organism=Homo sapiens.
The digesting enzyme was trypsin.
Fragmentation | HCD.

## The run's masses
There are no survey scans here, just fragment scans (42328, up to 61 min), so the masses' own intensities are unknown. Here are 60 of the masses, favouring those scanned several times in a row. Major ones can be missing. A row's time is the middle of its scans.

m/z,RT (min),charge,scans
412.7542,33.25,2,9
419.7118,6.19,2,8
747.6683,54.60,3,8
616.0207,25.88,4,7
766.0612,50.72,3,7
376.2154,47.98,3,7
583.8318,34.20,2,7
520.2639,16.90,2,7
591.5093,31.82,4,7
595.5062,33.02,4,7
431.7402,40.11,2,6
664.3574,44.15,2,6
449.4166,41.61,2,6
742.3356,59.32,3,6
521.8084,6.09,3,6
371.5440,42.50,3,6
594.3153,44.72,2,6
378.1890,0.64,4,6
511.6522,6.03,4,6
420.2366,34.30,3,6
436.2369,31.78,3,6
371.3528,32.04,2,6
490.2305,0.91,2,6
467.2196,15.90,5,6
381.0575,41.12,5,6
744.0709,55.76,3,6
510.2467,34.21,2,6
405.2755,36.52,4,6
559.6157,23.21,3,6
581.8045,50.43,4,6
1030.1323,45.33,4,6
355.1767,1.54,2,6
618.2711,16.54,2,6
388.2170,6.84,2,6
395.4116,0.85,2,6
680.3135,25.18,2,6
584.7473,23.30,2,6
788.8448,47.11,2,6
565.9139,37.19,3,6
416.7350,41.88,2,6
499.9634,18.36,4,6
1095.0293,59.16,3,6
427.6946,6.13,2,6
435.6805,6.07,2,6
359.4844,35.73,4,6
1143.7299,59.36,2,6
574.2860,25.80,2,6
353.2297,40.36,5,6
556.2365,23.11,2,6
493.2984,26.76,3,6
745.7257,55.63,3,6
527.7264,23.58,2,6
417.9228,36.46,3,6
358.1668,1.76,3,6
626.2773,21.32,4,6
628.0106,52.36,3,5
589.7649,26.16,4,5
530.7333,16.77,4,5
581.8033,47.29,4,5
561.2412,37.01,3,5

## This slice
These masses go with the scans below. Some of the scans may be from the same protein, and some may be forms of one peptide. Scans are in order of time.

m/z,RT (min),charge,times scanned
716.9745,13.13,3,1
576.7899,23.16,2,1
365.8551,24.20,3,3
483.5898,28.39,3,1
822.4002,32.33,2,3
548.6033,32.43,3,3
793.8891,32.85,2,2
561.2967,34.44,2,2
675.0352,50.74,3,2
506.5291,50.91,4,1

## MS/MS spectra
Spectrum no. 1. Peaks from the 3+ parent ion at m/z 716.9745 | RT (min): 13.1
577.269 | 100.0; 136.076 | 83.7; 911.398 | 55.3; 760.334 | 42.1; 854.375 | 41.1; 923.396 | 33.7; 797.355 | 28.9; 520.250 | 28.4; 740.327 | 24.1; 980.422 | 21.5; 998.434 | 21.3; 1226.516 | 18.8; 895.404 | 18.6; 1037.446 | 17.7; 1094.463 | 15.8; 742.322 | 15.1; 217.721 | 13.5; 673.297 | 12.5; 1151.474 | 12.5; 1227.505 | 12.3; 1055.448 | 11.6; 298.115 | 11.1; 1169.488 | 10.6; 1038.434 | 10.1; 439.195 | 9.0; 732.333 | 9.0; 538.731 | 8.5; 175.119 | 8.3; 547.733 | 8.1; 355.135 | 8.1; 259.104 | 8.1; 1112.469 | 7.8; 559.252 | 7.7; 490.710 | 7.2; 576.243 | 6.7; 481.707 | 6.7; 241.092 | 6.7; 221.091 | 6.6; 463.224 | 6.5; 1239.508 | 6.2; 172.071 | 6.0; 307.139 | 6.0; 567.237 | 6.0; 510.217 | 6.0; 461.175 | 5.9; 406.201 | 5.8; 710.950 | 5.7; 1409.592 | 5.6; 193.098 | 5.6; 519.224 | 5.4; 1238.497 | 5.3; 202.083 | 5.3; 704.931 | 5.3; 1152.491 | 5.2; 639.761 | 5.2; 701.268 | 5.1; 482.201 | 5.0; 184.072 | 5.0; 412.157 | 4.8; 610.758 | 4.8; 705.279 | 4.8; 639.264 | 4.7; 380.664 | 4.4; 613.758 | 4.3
Suggested sequence: [Carbamidomethyl]-GSRGGSGGSYGGGGSGGGYGGGSGSR
Confidence in the match: 75%
Competing matches: -
Explained peaks:
577.269 | 100.0 <y7>; 136.076 | 83.7 <imm. Y>; 911.398 | 55.3 <y11>; 760.334 | 42.1 <b9>; 854.375 | 41.1 <y10>; 923.396 | 33.7 <b10>; 797.355 | 28.9 <y9>; 520.250 | 28.4 <y6>; 740.327 | 24.1 <y8>; 980.422 | 21.5 <b11>; 998.434 | 21.3 <y12>; 1226.516 | 18.8 <y16>; 895.404 | 18.6 <a10>; 1037.446 | 17.7 <b12>; 1094.463 | 15.8 <b13>; 742.322 | 15.1 <b9-H2O>; 217.721 | 13.5 <?>; 673.297 | 12.5 <b8>; 1151.474 | 12.5 <b14>; 1227.505 | 12.3 <?>; 1055.448 | 11.6 <y13>; 298.115 | 11.1 <?>; 1169.488 | 10.6 <y15>; 1038.434 | 10.1 <y13-NH3>; 439.195 | 9.0 <?>; 732.333 | 9.0 <a9>; 538.731 | 8.5 <b13-H2O++>; 175.119 | 8.3 <y1>; 547.733 | 8.1 <b13++>; 355.135 | 8.1 <?>; 259.104 | 8.1 <int(GGSG)>; 1112.469 | 7.8 <y14>; 559.252 | 7.7 <b6>; 490.710 | 7.2 <b11++>; 576.243 | 6.7 <b14++>; 481.707 | 6.7 <b11-H2O++>; 241.092 | 6.7 <?>; 221.091 | 6.6 <int(YG)>; 463.224 | 6.5 <y5>; 1239.508 | 6.2 <b15 M+1>; 172.071 | 6.0 <int(GGG)>; 307.139 | 6.0 <?>; 567.237 | 6.0 <b14-H2O++>; 510.217 | 6.0 <b12-H2O++>; 461.175 | 5.9 <?>; 406.201 | 5.8 <y4>; 710.950 | 5.7 <?>; 1409.592 | 5.6 <b18>; 193.098 | 5.6 <int(YG-CO)>; 519.224 | 5.4 <b12++>; 1238.497 | 5.3 <b15>; 202.083 | 5.3 <b2>; 704.931 | 5.3 <?>; 1152.491 | 5.2 <?>; 639.761 | 5.2 <b16-NH3++>; 701.268 | 5.1 <?>; 482.201 | 5.0 <b11-NH3++>; 184.072 | 5.0 <b2-H2O>; 412.157 | 4.8 <?>; 610.758 | 4.8 <b15-H2O++>; 705.279 | 4.8 <?>; 639.264 | 4.7 <b16-H2O++>; 380.664 | 4.4 <b9++>; 613.758 | 4.3 <y16++>

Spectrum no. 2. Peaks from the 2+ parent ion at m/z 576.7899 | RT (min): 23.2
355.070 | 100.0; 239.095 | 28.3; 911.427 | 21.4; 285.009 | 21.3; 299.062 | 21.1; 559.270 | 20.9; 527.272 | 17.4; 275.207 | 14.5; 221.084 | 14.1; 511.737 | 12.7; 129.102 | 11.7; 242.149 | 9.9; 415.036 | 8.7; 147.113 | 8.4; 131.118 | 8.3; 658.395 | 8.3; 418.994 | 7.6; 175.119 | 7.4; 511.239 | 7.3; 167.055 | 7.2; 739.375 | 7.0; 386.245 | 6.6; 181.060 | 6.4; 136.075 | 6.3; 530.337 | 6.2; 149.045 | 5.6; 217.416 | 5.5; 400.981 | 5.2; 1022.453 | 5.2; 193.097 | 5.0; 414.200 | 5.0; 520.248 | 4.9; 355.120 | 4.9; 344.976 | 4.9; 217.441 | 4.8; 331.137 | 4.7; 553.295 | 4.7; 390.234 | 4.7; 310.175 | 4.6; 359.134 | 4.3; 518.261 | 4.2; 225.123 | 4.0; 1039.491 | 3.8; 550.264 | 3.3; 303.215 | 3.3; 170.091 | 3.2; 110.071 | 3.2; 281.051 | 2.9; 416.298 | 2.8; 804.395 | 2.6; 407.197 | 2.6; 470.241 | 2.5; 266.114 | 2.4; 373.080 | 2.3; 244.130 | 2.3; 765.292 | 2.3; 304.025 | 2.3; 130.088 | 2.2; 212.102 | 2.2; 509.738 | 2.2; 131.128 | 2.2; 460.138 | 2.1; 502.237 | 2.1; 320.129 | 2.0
Suggested sequence: IQD[Carbamidomethyl]WYDKK
Confidence in the match: 90%
Competing matches: -
Explained peaks:
355.070 | 100.0 <?>; 239.095 | 28.3 <?>; 911.427 | 21.4 <y6>; 285.009 | 21.3 <?>; 299.062 | 21.1 <?>; 559.270 | 20.9 <?>; 527.272 | 17.4 <?>; 275.207 | 14.5 <y2>; 221.084 | 14.1 <?>; 511.737 | 12.7 <y7-NH3++>; 129.102 | 11.7 <y1-H2O>; 242.149 | 9.9 <b2>; 415.036 | 8.7 <?>; 147.113 | 8.4 <y1>; 131.118 | 8.3 <?>; 658.395 | 8.3 <?>; 418.994 | 7.6 <?>; 175.119 | 7.4 <?>; 511.239 | 7.3 <y7-H2O++>; 167.055 | 7.2 <?>; 739.375 | 7.0 <y5>; 386.245 | 6.6 <?>; 181.060 | 6.4 <?>; 136.075 | 6.3 <imm. Y>; 530.337 | 6.2 <?>; 149.045 | 5.6 <?>; 217.416 | 5.5 <?>; 400.981 | 5.2 <?>; 1022.453 | 5.2 <y7-NH3>; 193.097 | 5.0 <?>; 414.200 | 5.0 <b3>; 520.248 | 4.9 <y7++>; 355.120 | 4.9 <?>; 344.976 | 4.9 <?>; 217.441 | 4.8 <?>; 331.137 | 4.7 <?>; 553.295 | 4.7 <y4>; 390.234 | 4.7 <y3>; 310.175 | 4.6 <?>; 359.134 | 4.3 <?>; 518.261 | 4.2 <?>; 225.123 | 4.0 <b2-NH3>; 1039.491 | 3.8 <y7>; 550.264 | 3.3 <?>; 303.215 | 3.3 <?>; 170.091 | 3.2 <?>; 110.071 | 3.2 <?>; 281.051 | 2.9 <?>; 416.298 | 2.8 <?>; 804.395 | 2.6 <?>; 407.197 | 2.6 <?>; 470.241 | 2.5 <?>; 266.114 | 2.4 <?>; 373.080 | 2.3 <?>; 244.130 | 2.3 <?>; 765.292 | 2.3 <?>; 304.025 | 2.3 <?>; 130.088 | 2.2 <y1-NH3>; 212.102 | 2.2 <?>; 509.738 | 2.2 <?>; 131.128 | 2.2 <?>; 460.138 | 2.1 <?>; 502.237 | 2.1 <?>; 320.129 | 2.0 <?>

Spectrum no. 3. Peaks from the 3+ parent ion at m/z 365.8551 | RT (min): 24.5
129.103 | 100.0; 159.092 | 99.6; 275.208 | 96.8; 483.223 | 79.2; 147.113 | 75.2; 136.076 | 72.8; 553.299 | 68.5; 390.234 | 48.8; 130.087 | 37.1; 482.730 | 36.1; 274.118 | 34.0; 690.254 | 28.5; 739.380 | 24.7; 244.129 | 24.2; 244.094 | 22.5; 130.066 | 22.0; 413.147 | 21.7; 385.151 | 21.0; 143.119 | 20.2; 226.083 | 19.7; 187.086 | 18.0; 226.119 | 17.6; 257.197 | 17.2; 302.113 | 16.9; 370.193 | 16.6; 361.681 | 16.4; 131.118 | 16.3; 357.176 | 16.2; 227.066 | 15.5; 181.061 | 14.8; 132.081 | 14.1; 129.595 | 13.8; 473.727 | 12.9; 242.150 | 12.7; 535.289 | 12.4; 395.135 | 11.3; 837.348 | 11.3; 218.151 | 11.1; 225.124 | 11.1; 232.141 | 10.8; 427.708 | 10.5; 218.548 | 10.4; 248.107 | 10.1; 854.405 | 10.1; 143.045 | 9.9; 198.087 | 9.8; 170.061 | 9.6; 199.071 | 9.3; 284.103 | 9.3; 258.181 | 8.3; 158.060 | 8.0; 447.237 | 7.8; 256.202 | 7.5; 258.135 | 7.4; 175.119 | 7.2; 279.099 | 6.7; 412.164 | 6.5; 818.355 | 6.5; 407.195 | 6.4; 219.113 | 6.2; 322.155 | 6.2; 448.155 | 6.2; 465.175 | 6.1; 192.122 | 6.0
Relative to scan 2, this peptide measures about 57.02 Da lighter. The peaks in common include scan 2's b2, y1, y2, y3, y4 and y5. Shifted by that mass: scan 2's b3 to 357.176, y6 to 854.405.
Suggested sequence: IQDWYDKK
Confidence in the match: 99%
Competing matches: -
Explained peaks:
129.103 | 100.0 <y1-H2O>; 159.092 | 99.6 <imm. W>; 275.208 | 96.8 <y2>; 483.223 | 79.2 <y7-NH3++>; 147.113 | 75.2 <y1>; 136.076 | 72.8 <imm. Y>; 553.299 | 68.5 <y4>; 390.234 | 48.8 <y3>; 130.087 | 37.1 <y1-NH3>; 482.730 | 36.1 <y7-H2O++>; 274.118 | 34.0 <int(DW-CO)>; 690.254 | 28.5 <?>; 739.380 | 24.7 <y5>; 244.129 | 24.2 <int(DK)>; 244.094 | 22.5 <int(QD)>; 130.066 | 22.0 <?>; 413.147 | 21.7 <?>; 385.151 | 21.0 <?>; 143.119 | 20.2 <?>; 226.083 | 19.7 <?>; 187.086 | 18.0 <?>; 226.119 | 17.6 <?>; 257.197 | 17.2 <y2-H2O>; 302.113 | 16.9 <int(DW)>; 370.193 | 16.6 <y5++>; 361.681 | 16.4 <y5-NH3++>; 131.118 | 16.3 <?>; 357.176 | 16.2 <b3>; 227.066 | 15.5 <?>; 181.061 | 14.8 <?>; 132.081 | 14.1 <?>; 129.595 | 13.8 <y2-NH3++>; 473.727 | 12.9 <?>; 242.150 | 12.7 <b2>; 535.289 | 12.4 <y4-H2O>; 395.135 | 11.3 <?>; 837.348 | 11.3 <?>; 218.151 | 11.1 <?>; 225.124 | 11.1 <b2-NH3>; 232.141 | 10.8 <?>; 427.708 | 10.5 <y6++>; 218.548 | 10.4 <?>; 248.107 | 10.1 <?>; 854.405 | 10.1 <y6>; 143.045 | 9.9 <?>; 198.087 | 9.8 <?>; 170.061 | 9.6 <?>; 199.071 | 9.3 <?>; 284.103 | 9.3 <?>; 258.181 | 8.3 <y2-NH3>; 158.060 | 8.0 <?>; 447.237 | 7.8 <?>; 256.202 | 7.5 <?>; 258.135 | 7.4 <?>; 175.119 | 7.2 <?>; 279.099 | 6.7 <int(YD)>; 412.164 | 6.5 <?>; 818.355 | 6.5 <?>; 407.195 | 6.4 <int(YDK)>; 219.113 | 6.2 <?>; 322.155 | 6.2 <?>; 448.155 | 6.2 <?>; 465.175 | 6.1 <int(DWY)>; 192.122 | 6.0 <?>

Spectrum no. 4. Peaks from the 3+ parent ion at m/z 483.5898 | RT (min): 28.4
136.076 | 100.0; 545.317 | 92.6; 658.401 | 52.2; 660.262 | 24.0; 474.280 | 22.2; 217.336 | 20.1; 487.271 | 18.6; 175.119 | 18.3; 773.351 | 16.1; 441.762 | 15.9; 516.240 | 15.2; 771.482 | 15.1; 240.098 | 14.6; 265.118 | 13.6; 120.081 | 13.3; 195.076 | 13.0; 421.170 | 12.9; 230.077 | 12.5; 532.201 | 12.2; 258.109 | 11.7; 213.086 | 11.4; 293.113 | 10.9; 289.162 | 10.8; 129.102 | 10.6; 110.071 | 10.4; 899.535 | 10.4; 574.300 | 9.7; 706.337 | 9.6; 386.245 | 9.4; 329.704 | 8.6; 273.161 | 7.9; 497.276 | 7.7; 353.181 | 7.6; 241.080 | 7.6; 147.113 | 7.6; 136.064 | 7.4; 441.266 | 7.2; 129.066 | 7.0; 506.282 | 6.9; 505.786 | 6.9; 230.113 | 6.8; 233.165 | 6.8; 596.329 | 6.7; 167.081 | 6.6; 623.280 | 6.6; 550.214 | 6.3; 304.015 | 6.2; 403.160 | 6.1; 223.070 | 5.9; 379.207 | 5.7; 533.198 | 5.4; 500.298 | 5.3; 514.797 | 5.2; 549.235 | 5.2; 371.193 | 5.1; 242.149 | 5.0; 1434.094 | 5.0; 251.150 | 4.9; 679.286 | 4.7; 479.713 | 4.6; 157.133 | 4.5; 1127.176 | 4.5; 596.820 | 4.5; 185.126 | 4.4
Suggested sequence: QEYEQLIAK[Carbamidomethyl]NR
Confidence in the match: 90%
Competing matches: -
Explained peaks:
136.076 | 100.0 <imm. Y>; 545.317 | 92.6 <y4>; 658.401 | 52.2 <y5>; 660.262 | 24.0 <b5-H2O>; 474.280 | 22.2 <y3>; 217.336 | 20.1 <?>; 487.271 | 18.6 <?>; 175.119 | 18.3 <y1>; 773.351 | 16.1 <b6-H2O>; 441.762 | 15.9 <y7-NH3++>; 516.240 | 15.2 <?>; 771.482 | 15.1 <y6>; 240.098 | 14.6 <b2-H2O>; 265.118 | 13.6 <int(EY-CO)>; 120.081 | 13.3 <?>; 195.076 | 13.0 <?>; 421.170 | 12.9 <b3>; 230.077 | 12.5 <?>; 532.201 | 12.2 <b4-H2O>; 258.109 | 11.7 <b2>; 213.086 | 11.4 <?>; 293.113 | 10.9 <int(EY)>; 289.162 | 10.8 <y2>; 129.102 | 10.6 <?>; 110.071 | 10.4 <?>; 899.535 | 10.4 <y7>; 574.300 | 9.7 <?>; 706.337 | 9.6 <?>; 386.245 | 9.4 <y6++>; 329.704 | 8.6 <y5++>; 273.161 | 7.9 <y4++>; 497.276 | 7.7 <?>; 353.181 | 7.6 <int(EQL-H2O)>; 241.080 | 7.6 <b2-NH3>; 147.113 | 7.6 <?>; 136.064 | 7.4 <?>; 441.266 | 7.2 <?>; 129.066 | 7.0 <?>; 506.282 | 6.9 <y8-NH3++>; 505.786 | 6.9 <y8-H2O++>; 230.113 | 6.8 <a2>; 233.165 | 6.8 <?>; 596.329 | 6.7 <y9++>; 167.081 | 6.6 <?>; 623.280 | 6.6 <?>; 550.214 | 6.3 <b4>; 304.015 | 6.2 <?>; 403.160 | 6.1 <b3-H2O>; 223.070 | 5.9 <?>; 379.207 | 5.7 <?>; 533.198 | 5.4 <?>; 500.298 | 5.3 <?>; 514.797 | 5.2 <y8++>; 549.235 | 5.2 <?>; 371.193 | 5.1 <int(EQL)>; 242.149 | 5.0 <int(QL)>; 1434.094 | 5.0 <?>; 251.150 | 4.9 <?>; 679.286 | 4.7 <?>; 479.713 | 4.6 <?>; 157.133 | 4.5 <int(IA-CO)>; 1127.176 | 4.5 <?>; 596.820 | 4.5 <?>; 185.126 | 4.4 <int(IA)>

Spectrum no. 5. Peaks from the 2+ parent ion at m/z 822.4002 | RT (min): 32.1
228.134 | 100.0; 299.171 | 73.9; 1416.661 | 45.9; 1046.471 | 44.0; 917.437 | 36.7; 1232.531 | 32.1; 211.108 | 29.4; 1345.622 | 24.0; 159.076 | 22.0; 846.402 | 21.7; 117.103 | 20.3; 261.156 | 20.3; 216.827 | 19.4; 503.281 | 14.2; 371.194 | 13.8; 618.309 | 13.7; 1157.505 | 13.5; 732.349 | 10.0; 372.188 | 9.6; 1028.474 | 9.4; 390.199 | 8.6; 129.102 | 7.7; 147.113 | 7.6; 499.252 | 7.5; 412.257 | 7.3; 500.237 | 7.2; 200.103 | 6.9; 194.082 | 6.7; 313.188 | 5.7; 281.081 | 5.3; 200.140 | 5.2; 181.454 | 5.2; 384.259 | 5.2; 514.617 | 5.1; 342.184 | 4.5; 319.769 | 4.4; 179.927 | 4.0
Suggested sequence: VQALE[Carbamidomethyl]EANNDLENK
Confidence in the match: 90%
Competing matches: -
Explained peaks:
228.134 | 100.0 <b2>; 299.171 | 73.9 <b3>; 1416.661 | 45.9 <y12>; 1046.471 | 44.0 <y9>; 917.437 | 36.7 <y8>; 1232.531 | 32.1 <y10>; 211.108 | 29.4 <b2-NH3>; 1345.622 | 24.0 <y11>; 159.076 | 22.0 <?>; 846.402 | 21.7 <y7>; 117.103 | 20.3 <?>; 261.156 | 20.3 <y2>; 216.827 | 19.4 <?>; 503.281 | 14.2 <y4>; 371.194 | 13.8 <int(ALE[Carbamidomethyl])>; 618.309 | 13.7 <y5>; 1157.505 | 13.5 <?>; 732.349 | 10.0 <y6>; 372.188 | 9.6 <y3-H2O>; 1028.474 | 9.4 <y9-H2O>; 390.199 | 8.6 <y3>; 129.102 | 7.7 <y1-H2O>; 147.113 | 7.6 <y1>; 499.252 | 7.5 <int(QALE[Carbamidomethyl])>; 412.257 | 7.3 <b4>; 500.237 | 7.2 <int(ALE[Carbamidomethyl]E)>; 200.103 | 6.9 <int(QA)>; 194.082 | 6.7 <?>; 313.188 | 5.7 <int(QAL)>; 281.081 | 5.3 <?>; 200.140 | 5.2 <a2>; 181.454 | 5.2 <?>; 384.259 | 5.2 <a4>; 514.617 | 5.1 <?>; 342.184 | 4.5 <?>; 319.769 | 4.4 <?>; 179.927 | 4.0 <?>

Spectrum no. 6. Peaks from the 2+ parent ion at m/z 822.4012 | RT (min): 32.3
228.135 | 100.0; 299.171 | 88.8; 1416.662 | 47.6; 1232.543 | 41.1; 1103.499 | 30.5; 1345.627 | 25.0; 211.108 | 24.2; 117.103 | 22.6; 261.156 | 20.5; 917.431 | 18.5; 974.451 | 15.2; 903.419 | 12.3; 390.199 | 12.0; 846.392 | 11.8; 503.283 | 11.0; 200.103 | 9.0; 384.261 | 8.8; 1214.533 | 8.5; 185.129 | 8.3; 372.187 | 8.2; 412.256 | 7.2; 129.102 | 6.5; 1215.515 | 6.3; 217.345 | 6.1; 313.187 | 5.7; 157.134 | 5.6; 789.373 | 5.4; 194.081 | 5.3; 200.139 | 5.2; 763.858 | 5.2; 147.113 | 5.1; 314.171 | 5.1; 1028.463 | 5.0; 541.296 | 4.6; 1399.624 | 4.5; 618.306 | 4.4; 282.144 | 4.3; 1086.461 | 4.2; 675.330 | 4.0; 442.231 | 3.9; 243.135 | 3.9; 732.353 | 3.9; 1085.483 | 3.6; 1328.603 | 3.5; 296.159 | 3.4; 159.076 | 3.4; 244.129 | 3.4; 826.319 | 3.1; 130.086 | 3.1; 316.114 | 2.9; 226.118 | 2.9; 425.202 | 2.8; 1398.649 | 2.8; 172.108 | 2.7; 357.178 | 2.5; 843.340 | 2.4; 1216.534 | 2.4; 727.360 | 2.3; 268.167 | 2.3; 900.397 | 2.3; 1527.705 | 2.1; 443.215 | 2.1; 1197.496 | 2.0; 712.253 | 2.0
Same precursor as scan 5 and at about the same time. A modification may sit on another residue here, which would move the fragments between the two sites. Shared peaks include that scan's y4, y5, y6, y7, y8, y10, y11 and y12.
Suggested sequence: VQALEE[Carbamidomethyl]ANNDLENK
Confidence in the match: 65%
Competing matches: VQALEEANND[Carbamidomethyl]LENK, probability 10%
The peaks do not settle the modification site.
Explained peaks, assuming the first:
228.135 | 100.0 <b2>; 299.171 | 88.8 <b3>; 1416.662 | 47.6 <y12>; 1232.543 | 41.1 <y10>; 1103.499 | 30.5 <y9>; 1345.627 | 25.0 <y11>; 211.108 | 24.2 <b2-NH3>; 117.103 | 22.6 <?>; 261.156 | 20.5 <y2>; 917.431 | 18.5 <y8>; 974.451 | 15.2 <?>; 903.419 | 12.3 <?>; 390.199 | 12.0 <y3>; 846.392 | 11.8 <y7>; 503.283 | 11.0 <y4>; 200.103 | 9.0 <int(QA)>; 384.261 | 8.8 <a4>; 1214.533 | 8.5 <y10-H2O>; 185.129 | 8.3 <int(AL)>; 372.187 | 8.2 <y3-H2O>; 412.256 | 7.2 <b4>; 129.102 | 6.5 <y1-H2O>; 1215.515 | 6.3 <y10-NH3>; 217.345 | 6.1 <?>; 313.187 | 5.7 <int(QAL)>; 157.134 | 5.6 <int(AL-CO)>; 789.373 | 5.4 <?>; 194.081 | 5.3 <?>; 200.139 | 5.2 <a2>; 763.858 | 5.2 <y13-H2O++>; 147.113 | 5.1 <y1>; 314.171 | 5.1 <int(ALE)>; 1028.463 | 5.0 <?>; 541.296 | 4.6 <b5>; 1399.624 | 4.5 <y12-NH3>; 618.306 | 4.4 <y5>; 282.144 | 4.3 <b3-NH3>; 1086.461 | 4.2 <y9-NH3>; 675.330 | 4.0 <?>; 442.231 | 3.9 <int(QALE)>; 243.135 | 3.9 <int(LE)>; 732.353 | 3.9 <y6>; 1085.483 | 3.6 <y9-H2O>; 1328.603 | 3.5 <y11-NH3>; 296.159 | 3.4 <int(ALE-H2O)>; 159.076 | 3.4 <?>; 244.129 | 3.4 <y2-NH3>; 826.319 | 3.1 <?>; 130.086 | 3.1 <y1-NH3>; 316.114 | 2.9 <int(EE[Carbamidomethyl])>; 226.118 | 2.9 <?>; 425.202 | 2.8 <?>; 1398.649 | 2.8 <y12-H2O>; 172.108 | 2.7 <int(QA-CO)>; 357.178 | 2.5 <int(LEN)>; 843.340 | 2.4 <?>; 1216.534 | 2.4 <?>; 727.360 | 2.3 <b6>; 268.167 | 2.3 <?>; 900.397 | 2.3 <?>; 1527.705 | 2.1 <y13-NH3>; 443.215 | 2.1 <?>; 1197.496 | 2.0 <?>; 712.253 | 2.0 <?>

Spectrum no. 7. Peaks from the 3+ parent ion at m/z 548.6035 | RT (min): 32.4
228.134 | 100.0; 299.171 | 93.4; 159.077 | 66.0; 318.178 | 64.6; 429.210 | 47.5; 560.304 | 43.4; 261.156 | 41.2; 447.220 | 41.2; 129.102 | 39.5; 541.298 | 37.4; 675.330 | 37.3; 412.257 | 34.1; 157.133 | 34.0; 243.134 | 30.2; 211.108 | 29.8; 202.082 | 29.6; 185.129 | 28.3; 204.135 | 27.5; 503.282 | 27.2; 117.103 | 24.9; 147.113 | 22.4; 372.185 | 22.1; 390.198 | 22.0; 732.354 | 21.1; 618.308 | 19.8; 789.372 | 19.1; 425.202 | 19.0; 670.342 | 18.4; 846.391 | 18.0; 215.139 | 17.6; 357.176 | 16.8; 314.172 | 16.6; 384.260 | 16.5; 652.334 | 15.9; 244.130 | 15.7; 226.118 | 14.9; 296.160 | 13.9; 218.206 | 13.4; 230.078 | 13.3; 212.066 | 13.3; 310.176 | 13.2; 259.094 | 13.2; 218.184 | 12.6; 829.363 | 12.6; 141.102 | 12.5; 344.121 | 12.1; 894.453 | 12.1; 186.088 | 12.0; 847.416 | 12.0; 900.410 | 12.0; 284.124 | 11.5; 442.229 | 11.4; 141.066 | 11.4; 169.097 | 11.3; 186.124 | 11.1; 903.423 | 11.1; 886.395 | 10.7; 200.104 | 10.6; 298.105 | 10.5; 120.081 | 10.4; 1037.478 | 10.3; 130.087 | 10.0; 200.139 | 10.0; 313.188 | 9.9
Suggested sequence: VQALEEANNDLE[Carbamidomethyl]NK
Confidence in the match: 50%
Competing matches: VQALEEANND[Carbamidomethyl]LENK, probability 15%; VQALEE[Carbamidomethyl]ANNDLENK, probability 5%
The peaks do not settle the modification site.
Explained peaks, assuming the first:
228.134 | 100.0 <b2>; 299.171 | 93.4 <b3>; 159.077 | 66.0 <?>; 318.178 | 64.6 <?>; 429.210 | 47.5 <y3-H2O>; 560.304 | 43.4 <y4>; 261.156 | 41.2 <y2>; 447.220 | 41.2 <y3>; 129.102 | 39.5 <y1-H2O>; 541.298 | 37.4 <b5>; 675.330 | 37.3 <y5>; 412.257 | 34.1 <b4>; 157.133 | 34.0 <int(AL-CO)>; 243.134 | 30.2 <int(LE)>; 211.108 | 29.8 <b2-NH3>; 202.082 | 29.6 <int(ND-CO)>; 185.129 | 28.3 <int(AL)>; 204.135 | 27.5 <?>; 503.282 | 27.2 <?>; 117.103 | 24.9 <?>; 147.113 | 22.4 <y1>; 372.185 | 22.1 <?>; 390.198 | 22.0 <?>; 732.354 | 21.1 <?>; 618.308 | 19.8 <?>; 789.372 | 19.1 <y6>; 425.202 | 19.0 <?>; 670.342 | 18.4 <b6>; 846.391 | 18.0 <?>; 215.139 | 17.6 <int(LE-CO)>; 357.176 | 16.8 <?>; 314.172 | 16.6 <int(ALE)>; 384.260 | 16.5 <a4>; 652.334 | 15.9 <b6-H2O>; 244.130 | 15.7 <y2-NH3>; 226.118 | 14.9 <?>; 296.160 | 13.9 <int(ALE-H2O)>; 218.206 | 13.4 <?>; 230.078 | 13.3 <int(ND)>; 212.066 | 13.3 <?>; 310.176 | 13.2 <?>; 259.094 | 13.2 <int(EE)>; 218.184 | 12.6 <?>; 829.363 | 12.6 <?>; 141.102 | 12.5 <?>; 344.121 | 12.1 <int(NND)>; 894.453 | 12.1 <?>; 186.088 | 12.0 <int(AN)>; 847.416 | 12.0 <?>; 900.410 | 12.0 <?>; 284.124 | 11.5 <?>; 442.229 | 11.4 <int(QALE)>; 141.066 | 11.4 <?>; 169.097 | 11.3 <?>; 186.124 | 11.1 <?>; 903.423 | 11.1 <y7>; 886.395 | 10.7 <y7-NH3>; 200.104 | 10.6 <int(QA)>; 298.105 | 10.5 <?>; 120.081 | 10.4 <?>; 1037.478 | 10.3 <?>; 130.087 | 10.0 <y1-NH3>; 200.139 | 10.0 <a2>; 313.188 | 9.9 <int(QAL)>

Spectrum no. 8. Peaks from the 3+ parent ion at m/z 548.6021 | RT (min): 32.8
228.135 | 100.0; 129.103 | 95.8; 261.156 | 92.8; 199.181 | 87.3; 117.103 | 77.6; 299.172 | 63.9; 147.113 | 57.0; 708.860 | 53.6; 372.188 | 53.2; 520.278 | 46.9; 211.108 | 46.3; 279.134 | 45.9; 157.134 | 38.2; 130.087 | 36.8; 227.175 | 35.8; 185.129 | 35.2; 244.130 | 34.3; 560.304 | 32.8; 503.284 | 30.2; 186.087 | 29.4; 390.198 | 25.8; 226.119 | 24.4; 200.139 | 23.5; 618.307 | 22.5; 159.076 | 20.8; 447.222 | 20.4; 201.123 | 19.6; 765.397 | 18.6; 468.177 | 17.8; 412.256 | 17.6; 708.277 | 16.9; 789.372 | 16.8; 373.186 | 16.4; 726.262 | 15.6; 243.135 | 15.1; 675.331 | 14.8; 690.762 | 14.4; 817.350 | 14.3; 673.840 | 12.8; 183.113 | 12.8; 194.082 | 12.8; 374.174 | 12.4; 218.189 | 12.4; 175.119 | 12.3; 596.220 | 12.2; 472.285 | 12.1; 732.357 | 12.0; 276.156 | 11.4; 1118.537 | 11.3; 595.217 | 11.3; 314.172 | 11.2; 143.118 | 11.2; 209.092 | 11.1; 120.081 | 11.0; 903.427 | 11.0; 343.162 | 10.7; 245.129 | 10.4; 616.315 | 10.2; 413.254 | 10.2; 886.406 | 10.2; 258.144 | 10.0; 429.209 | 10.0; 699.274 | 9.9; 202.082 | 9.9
Suggested sequence: VQALEEANND[Carbamidomethyl]LENK
Confidence in the match: 40%
Competing matches: VQALEEANNDLE[Carbamidomethyl]NK, probability 25%
The peaks do not settle the modification site.
Explained peaks, assuming the first:
228.135 | 100.0 <b2>; 129.103 | 95.8 <y1-H2O>; 261.156 | 92.8 <y2>; 199.181 | 87.3 <?>; 117.103 | 77.6 <?>; 299.172 | 63.9 <b3>; 147.113 | 57.0 <y1>; 708.860 | 53.6 <?>; 372.188 | 53.2 <y3-H2O>; 520.278 | 46.9 <?>; 211.108 | 46.3 <b2-NH3>; 279.134 | 45.9 <?>; 157.134 | 38.2 <?>; 130.087 | 36.8 <y1-NH3>; 227.175 | 35.8 <?>; 185.129 | 35.2 <?>; 244.130 | 34.3 <y2-NH3>; 560.304 | 32.8 <?>; 503.284 | 30.2 <y4>; 186.087 | 29.4 <?>; 390.198 | 25.8 <y3>; 226.119 | 24.4 <?>; 200.139 | 23.5 <a2>; 618.307 | 22.5 <?>; 159.076 | 20.8 <?>; 447.222 | 20.4 <?>; 201.123 | 19.6 <?>; 765.397 | 18.6 <?>; 468.177 | 17.8 <?>; 412.256 | 17.6 <b4>; 708.277 | 16.9 <?>; 789.372 | 16.8 <y6>; 373.186 | 16.4 <?>; 726.262 | 15.6 <?>; 243.135 | 15.1 <?>; 675.331 | 14.8 <y5>; 690.762 | 14.4 <?>; 817.350 | 14.3 <?>; 673.840 | 12.8 <?>; 183.113 | 12.8 <?>; 194.082 | 12.8 <?>; 374.174 | 12.4 <?>; 218.189 | 12.4 <?>; 175.119 | 12.3 <?>; 596.220 | 12.2 <?>; 472.285 | 12.1 <?>; 732.357 | 12.0 <?>; 276.156 | 11.4 <?>; 1118.537 | 11.3 <?>; 595.217 | 11.3 <?>; 314.172 | 11.2 <int(ALE)>; 143.118 | 11.2 <?>; 209.092 | 11.1 <?>; 120.081 | 11.0 <?>; 903.427 | 11.0 <y7>; 343.162 | 10.7 <?>; 245.129 | 10.4 <?>; 616.315 | 10.2 <?>; 413.254 | 10.2 <?>; 886.406 | 10.2 <?>; 258.144 | 10.0 <?>; 429.209 | 10.0 <?>; 699.274 | 9.9 <?>; 202.082 | 9.9 <?>

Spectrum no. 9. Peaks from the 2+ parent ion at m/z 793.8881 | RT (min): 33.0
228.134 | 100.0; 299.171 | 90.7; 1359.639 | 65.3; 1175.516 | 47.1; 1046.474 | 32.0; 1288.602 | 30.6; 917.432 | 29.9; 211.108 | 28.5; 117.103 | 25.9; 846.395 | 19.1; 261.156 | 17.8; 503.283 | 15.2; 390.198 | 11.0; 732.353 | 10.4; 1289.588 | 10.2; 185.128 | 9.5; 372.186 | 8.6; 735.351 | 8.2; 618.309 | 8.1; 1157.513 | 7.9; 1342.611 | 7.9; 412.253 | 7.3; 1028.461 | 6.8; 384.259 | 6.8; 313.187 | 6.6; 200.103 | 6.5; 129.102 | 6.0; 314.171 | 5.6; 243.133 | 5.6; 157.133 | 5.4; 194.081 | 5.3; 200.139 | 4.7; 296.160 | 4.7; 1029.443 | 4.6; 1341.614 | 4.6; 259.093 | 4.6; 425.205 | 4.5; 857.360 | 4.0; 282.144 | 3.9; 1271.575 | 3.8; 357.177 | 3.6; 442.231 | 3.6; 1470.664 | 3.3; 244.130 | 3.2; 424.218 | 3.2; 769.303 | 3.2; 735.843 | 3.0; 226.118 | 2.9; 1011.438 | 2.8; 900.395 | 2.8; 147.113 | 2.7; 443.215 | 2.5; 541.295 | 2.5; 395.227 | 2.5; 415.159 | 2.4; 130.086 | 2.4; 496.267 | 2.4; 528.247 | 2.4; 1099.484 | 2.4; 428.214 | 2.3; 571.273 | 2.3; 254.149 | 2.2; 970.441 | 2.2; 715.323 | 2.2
Compared with scan 5, this peptide measures about 57.02 Da lighter. Shared peaks include scan 5's y2, y3, y4, y5, y6, y7, y8 and y9. Moved by the same mass: that scan's y10 to 1175.516, y11 to 1288.602, y12 to 1359.639.
Suggested sequence: VQALEEANNDLENK
Confidence in the match: 99%
Competing matches: -
Explained peaks:
228.134 | 100.0 <b2>; 299.171 | 90.7 <b3>; 1359.639 | 65.3 <y12>; 1175.516 | 47.1 <y10>; 1046.474 | 32.0 <y9>; 1288.602 | 30.6 <y11>; 917.432 | 29.9 <y8>; 211.108 | 28.5 <b2-NH3>; 117.103 | 25.9 <?>; 846.395 | 19.1 <y7>; 261.156 | 17.8 <y2>; 503.283 | 15.2 <y4>; 390.198 | 11.0 <y3>; 732.353 | 10.4 <y6>; 1289.588 | 10.2 <?>; 185.128 | 9.5 <int(AL)>; 372.186 | 8.6 <y3-H2O>; 735.351 | 8.2 <y13-H2O++>; 618.309 | 8.1 <y5>; 1157.513 | 7.9 <y10-H2O>; 1342.611 | 7.9 <y12-NH3>; 412.253 | 7.3 <b4>; 1028.461 | 6.8 <y9-H2O>; 384.259 | 6.8 <a4>; 313.187 | 6.6 <int(QAL)>; 200.103 | 6.5 <int(QA)>; 129.102 | 6.0 <y1-H2O>; 314.171 | 5.6 <int(ALE)>; 243.133 | 5.6 <int(LE)>; 157.133 | 5.4 <int(AL-CO)>; 194.081 | 5.3 <?>; 200.139 | 4.7 <a2>; 296.160 | 4.7 <int(ALE-H2O)>; 1029.443 | 4.6 <y9-NH3>; 1341.614 | 4.6 <?>; 259.093 | 4.6 <int(EE)>; 425.205 | 4.5 <?>; 857.360 | 4.0 <?>; 282.144 | 3.9 <b3-NH3>; 1271.575 | 3.8 <y11-NH3>; 357.177 | 3.6 <int(LEN)>; 442.231 | 3.6 <int(QALE)>; 1470.664 | 3.3 <y13-NH3>; 244.130 | 3.2 <y2-NH3>; 424.218 | 3.2 <?>; 769.303 | 3.2 <?>; 735.843 | 3.0 <y13-NH3++>; 226.118 | 2.9 <?>; 1011.438 | 2.8 <?>; 900.395 | 2.8 <?>; 147.113 | 2.7 <y1>; 443.215 | 2.5 <int(ALEE)>; 541.295 | 2.5 <b5>; 395.227 | 2.5 <b4-NH3>; 415.159 | 2.4 <int(ANND)>; 130.086 | 2.4 <y1-NH3>; 496.267 | 2.4 <?>; 528.247 | 2.4 <?>; 1099.484 | 2.4 <?>; 428.214 | 2.3 <?>; 571.273 | 2.3 <?>; 254.149 | 2.2 <?>; 970.441 | 2.2 <?>; 715.323 | 2.2 <y6-NH3>

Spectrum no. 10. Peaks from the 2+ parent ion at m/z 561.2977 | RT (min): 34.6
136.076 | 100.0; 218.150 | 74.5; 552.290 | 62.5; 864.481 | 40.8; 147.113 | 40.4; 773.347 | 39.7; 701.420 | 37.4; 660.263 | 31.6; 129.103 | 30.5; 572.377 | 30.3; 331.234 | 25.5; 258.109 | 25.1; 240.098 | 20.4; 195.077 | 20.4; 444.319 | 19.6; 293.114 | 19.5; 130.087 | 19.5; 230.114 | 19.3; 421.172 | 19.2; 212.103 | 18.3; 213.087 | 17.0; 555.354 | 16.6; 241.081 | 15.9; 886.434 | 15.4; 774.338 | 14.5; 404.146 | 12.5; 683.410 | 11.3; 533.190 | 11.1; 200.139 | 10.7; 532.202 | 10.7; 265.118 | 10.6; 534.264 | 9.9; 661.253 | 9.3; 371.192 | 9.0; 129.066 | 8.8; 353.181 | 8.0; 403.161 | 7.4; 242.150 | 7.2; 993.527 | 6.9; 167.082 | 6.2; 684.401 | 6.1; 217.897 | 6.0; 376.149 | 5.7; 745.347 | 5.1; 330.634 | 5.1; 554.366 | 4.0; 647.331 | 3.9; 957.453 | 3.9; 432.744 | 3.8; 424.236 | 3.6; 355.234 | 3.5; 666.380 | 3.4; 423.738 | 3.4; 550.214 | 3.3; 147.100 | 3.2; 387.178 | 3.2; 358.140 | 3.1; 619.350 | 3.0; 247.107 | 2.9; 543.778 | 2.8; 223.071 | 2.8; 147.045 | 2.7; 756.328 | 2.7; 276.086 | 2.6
Relative to scan 4, this peptide measures about 327.17 Da lighter. Recurring here: that scan's b2, b3 and b4. Shifted by that mass: that scan's y3 to 147.113 (y1 here), y4 to 218.150 (y2 here), y5 to 331.234 (y3 here), y6 to 444.319 (y4 here), y7 to 572.377 (y5 here).
Suggested sequence: QEYEQLIAK
Confidence in the match: 99%
Competing matches: -
Explained peaks:
136.076 | 100.0 <imm. Y>; 218.150 | 74.5 <y2>; 552.290 | 62.5 <precursor-H2O++>; 864.481 | 40.8 <y7>; 147.113 | 40.4 <y1>; 773.347 | 39.7 <b6-H2O>; 701.420 | 37.4 <y6>; 660.263 | 31.6 <b5-H2O>; 129.103 | 30.5 <y1-H2O>; 572.377 | 30.3 <y5>; 331.234 | 25.5 <y3>; 258.109 | 25.1 <b2>; 240.098 | 20.4 <b2-H2O>; 195.077 | 20.4 <?>; 444.319 | 19.6 <y4>; 293.114 | 19.5 <int(EY)>; 130.087 | 19.5 <y1-NH3>; 230.114 | 19.3 <a2>; 421.172 | 19.2 <b3>; 212.103 | 18.3 <?>; 213.087 | 17.0 <?>; 555.354 | 16.6 <y5-NH3>; 241.081 | 15.9 <b2-NH3>; 886.434 | 15.4 <b7-H2O>; 774.338 | 14.5 <b6-NH3>; 404.146 | 12.5 <b3-NH3>; 683.410 | 11.3 <y6-H2O>; 533.190 | 11.1 <b4-NH3>; 200.139 | 10.7 <y2-H2O>; 532.202 | 10.7 <b4-H2O>; 265.118 | 10.6 <int(EY-CO)>; 534.264 | 9.9 <?>; 661.253 | 9.3 <b5-NH3>; 371.192 | 9.0 <int(EQL)>; 129.066 | 8.8 <?>; 353.181 | 8.0 <int(EQL-H2O)>; 403.161 | 7.4 <b3-H2O>; 242.150 | 7.2 <int(QL)>; 993.527 | 6.9 <y8>; 167.082 | 6.2 <?>; 684.401 | 6.1 <?>; 217.897 | 6.0 <?>; 376.149 | 5.7 <?>; 745.347 | 5.1 <?>; 330.634 | 5.1 <?>; 554.366 | 4.0 <?>; 647.331 | 3.9 <?>; 957.453 | 3.9 <?>; 432.744 | 3.8 <y7++>; 424.236 | 3.6 <y7-NH3++>; 355.234 | 3.5 <int(QLI)>; 666.380 | 3.4 <?>; 423.738 | 3.4 <y7-H2O++>; 550.214 | 3.3 <b4>; 147.100 | 3.2 <?>; 387.178 | 3.2 <?>; 358.140 | 3.1 <?>; 619.350 | 3.0 <?>; 247.107 | 2.9 <?>; 543.778 | 2.8 <?>; 223.071 | 2.8 <?>; 147.045 | 2.7 <?>; 756.328 | 2.7 <?>; 276.086 | 2.6 <?>

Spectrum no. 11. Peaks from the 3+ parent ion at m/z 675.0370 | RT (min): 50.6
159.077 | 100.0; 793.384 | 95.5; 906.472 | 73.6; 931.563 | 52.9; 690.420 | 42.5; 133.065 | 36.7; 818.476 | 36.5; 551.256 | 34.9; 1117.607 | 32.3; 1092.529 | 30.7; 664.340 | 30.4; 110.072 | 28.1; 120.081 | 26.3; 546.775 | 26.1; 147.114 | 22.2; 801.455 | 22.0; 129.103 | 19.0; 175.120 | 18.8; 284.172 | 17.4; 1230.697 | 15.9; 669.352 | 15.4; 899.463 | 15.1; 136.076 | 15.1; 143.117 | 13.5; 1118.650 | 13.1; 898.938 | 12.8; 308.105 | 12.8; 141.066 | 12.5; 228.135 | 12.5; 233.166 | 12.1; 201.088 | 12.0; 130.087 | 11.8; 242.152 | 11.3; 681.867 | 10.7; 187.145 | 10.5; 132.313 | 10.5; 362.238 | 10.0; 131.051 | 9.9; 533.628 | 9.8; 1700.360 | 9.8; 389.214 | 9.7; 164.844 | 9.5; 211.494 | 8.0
Suggested sequence: HGVQELEIE[Carbamidomethyl]LQSQLSKK
Confidence in the match: 90%
Competing matches: -
Explained peaks:
159.077 | 100.0 <?>; 793.384 | 95.5 <b7>; 906.472 | 73.6 <b8>; 931.563 | 52.9 <y8>; 690.420 | 42.5 <y6>; 133.065 | 36.7 <?>; 818.476 | 36.5 <y7>; 551.256 | 34.9 <b5>; 1117.607 | 32.3 <y9>; 1092.529 | 30.7 <b9>; 664.340 | 30.4 <b6>; 110.072 | 28.1 <imm. H>; 120.081 | 26.3 <?>; 546.775 | 26.1 <b9++>; 147.114 | 22.2 <y1>; 801.455 | 22.0 <y13++>; 129.103 | 19.0 <y1-H2O>; 175.120 | 18.8 <?>; 284.172 | 17.4 <?>; 1230.697 | 15.9 <y10>; 669.352 | 15.4 <precursor-NH3+++>; 899.463 | 15.1 <?>; 136.076 | 15.1 <?>; 143.117 | 13.5 <?>; 1118.650 | 13.1 <?>; 898.938 | 12.8 <?>; 308.105 | 12.8 <?>; 141.066 | 12.5 <?>; 228.135 | 12.5 <int(VQ)>; 233.166 | 12.1 <?>; 201.088 | 12.0 <?>; 130.087 | 11.8 <y1-NH3>; 242.152 | 11.3 <int(LQ)>; 681.867 | 10.7 <?>; 187.145 | 10.5 <?>; 132.313 | 10.5 <?>; 362.238 | 10.0 <y3>; 131.051 | 9.9 <?>; 533.628 | 9.8 <?>; 1700.360 | 9.8 <?>; 389.214 | 9.7 <?>; 164.844 | 9.5 <?>; 211.494 | 8.0 <?>

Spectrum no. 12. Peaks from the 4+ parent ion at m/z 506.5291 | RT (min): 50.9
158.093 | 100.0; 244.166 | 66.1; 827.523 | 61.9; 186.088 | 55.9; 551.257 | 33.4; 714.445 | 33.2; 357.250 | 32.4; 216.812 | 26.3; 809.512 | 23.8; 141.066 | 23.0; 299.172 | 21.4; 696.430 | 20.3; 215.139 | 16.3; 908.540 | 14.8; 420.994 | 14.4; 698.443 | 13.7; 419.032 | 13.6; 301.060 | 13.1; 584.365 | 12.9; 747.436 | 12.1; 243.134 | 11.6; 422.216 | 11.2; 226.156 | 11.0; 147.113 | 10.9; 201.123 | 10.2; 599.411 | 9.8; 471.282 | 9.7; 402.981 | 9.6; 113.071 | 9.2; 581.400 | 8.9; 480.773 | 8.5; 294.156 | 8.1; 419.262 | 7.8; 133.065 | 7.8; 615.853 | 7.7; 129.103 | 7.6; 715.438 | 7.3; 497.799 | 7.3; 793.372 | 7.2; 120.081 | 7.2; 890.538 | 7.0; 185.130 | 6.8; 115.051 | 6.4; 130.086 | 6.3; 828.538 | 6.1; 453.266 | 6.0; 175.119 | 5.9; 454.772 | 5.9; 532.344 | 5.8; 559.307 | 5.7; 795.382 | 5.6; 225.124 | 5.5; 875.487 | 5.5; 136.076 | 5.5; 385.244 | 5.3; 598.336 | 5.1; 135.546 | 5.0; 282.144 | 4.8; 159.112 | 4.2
Suggested sequence: HGVQELEIELQSQLSK[Carbamidomethyl]K
Confidence in the match: 40%
Competing matches: -
Explained peaks:
158.093 | 100.0 <?>; 244.166 | 66.1 <?>; 827.523 | 61.9 <?>; 186.088 | 55.9 <?>; 551.257 | 33.4 <b5>; 714.445 | 33.2 <?>; 357.250 | 32.4 <?>; 216.812 | 26.3 <?>; 809.512 | 23.8 <?>; 141.066 | 23.0 <?>; 299.172 | 21.4 <?>; 696.430 | 20.3 <?>; 215.139 | 16.3 <?>; 908.540 | 14.8 <?>; 420.994 | 14.4 <?>; 698.443 | 13.7 <?>; 419.032 | 13.6 <?>; 301.060 | 13.1 <?>; 584.365 | 12.9 <?>; 747.436 | 12.1 <y6>; 243.134 | 11.6 <?>; 422.216 | 11.2 <b4>; 226.156 | 11.0 <?>; 147.113 | 10.9 <y1>; 201.123 | 10.2 <?>; 599.411 | 9.8 <?>; 471.282 | 9.7 <?>; 402.981 | 9.6 <?>; 113.071 | 9.2 <?>; 581.400 | 8.9 <?>; 480.773 | 8.5 <?>; 294.156 | 8.1 <b3>; 419.262 | 7.8 <y3>; 133.065 | 7.8 <?>; 615.853 | 7.7 <y10++>; 129.103 | 7.6 <y1-H2O>; 715.438 | 7.3 <?>; 497.799 | 7.3 <?>; 793.372 | 7.2 <b7>; 120.081 | 7.2 <?>; 890.538 | 7.0 <?>; 185.130 | 6.8 <?>; 115.051 | 6.4 <?>; 130.086 | 6.3 <y1-NH3>; 828.538 | 6.1 <?>; 453.266 | 6.0 <?>; 175.119 | 5.9 <?>; 454.772 | 5.9 <?>; 532.344 | 5.8 <y4>; 559.307 | 5.7 <y9++>; 795.382 | 5.6 <?>; 225.124 | 5.5 <?>; 875.487 | 5.5 <y7>; 136.076 | 5.5 <?>; 385.244 | 5.3 <?>; 598.336 | 5.1 <?>; 135.546 | 5.0 <?>; 282.144 | 4.8 <?>; 159.112 | 4.2 <?>

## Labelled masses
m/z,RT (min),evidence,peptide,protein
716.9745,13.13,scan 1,[Carbamidomethyl]-GSRGGSGGSYGGGGSGGGYGGGSGSR (uncertain),"KRT9 (or a close relative), a contaminant, if the peptide is right"
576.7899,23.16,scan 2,IQD[Carbamidomethyl]WYDKK,"KRT9 (or a close relative), a contaminant"
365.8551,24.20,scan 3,IQDWYDKK,"KRT9 (or a close relative), a contaminant"
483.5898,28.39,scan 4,QEYEQLIAK[Carbamidomethyl]NR,"KRT9 (or a close relative), a contaminant"
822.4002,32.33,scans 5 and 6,VQALE[Carbamidomethyl]EANNDLENK,"KRT9 (or a close relative), a contaminant"
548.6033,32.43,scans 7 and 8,VQALEEANNDLE[Carbamidomethyl]NK (only a guess),"KRT9 (or a close relative), a contaminant, if the peptide is right"
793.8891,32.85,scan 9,VQALEEANNDLENK,"KRT9 (or a close relative), a contaminant"
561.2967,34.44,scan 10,QEYEQLIAK,"KRT9 (or a close relative), a contaminant"
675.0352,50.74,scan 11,HGVQELEIE[Carbamidomethyl]LQSQLSKK,"KRT9 (or a close relative), a contaminant"
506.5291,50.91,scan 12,HGVQELEIELQSQLSK[Carbamidomethyl]K (only a guess),"KRT9 (or a close relative), a contaminant, if the peptide is right"

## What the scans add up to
- Scans 2, 3, 4, 5, 9, 10 and 11: 5 peptides of Keratin, type I cytoskeletal 9 (KRT9, P35527), a common contaminant. These scans cover residues 171-192, 328-338 and 375-391 of its 623 residues. Scans 1, 6, 7, 8 and 12 may belong here too.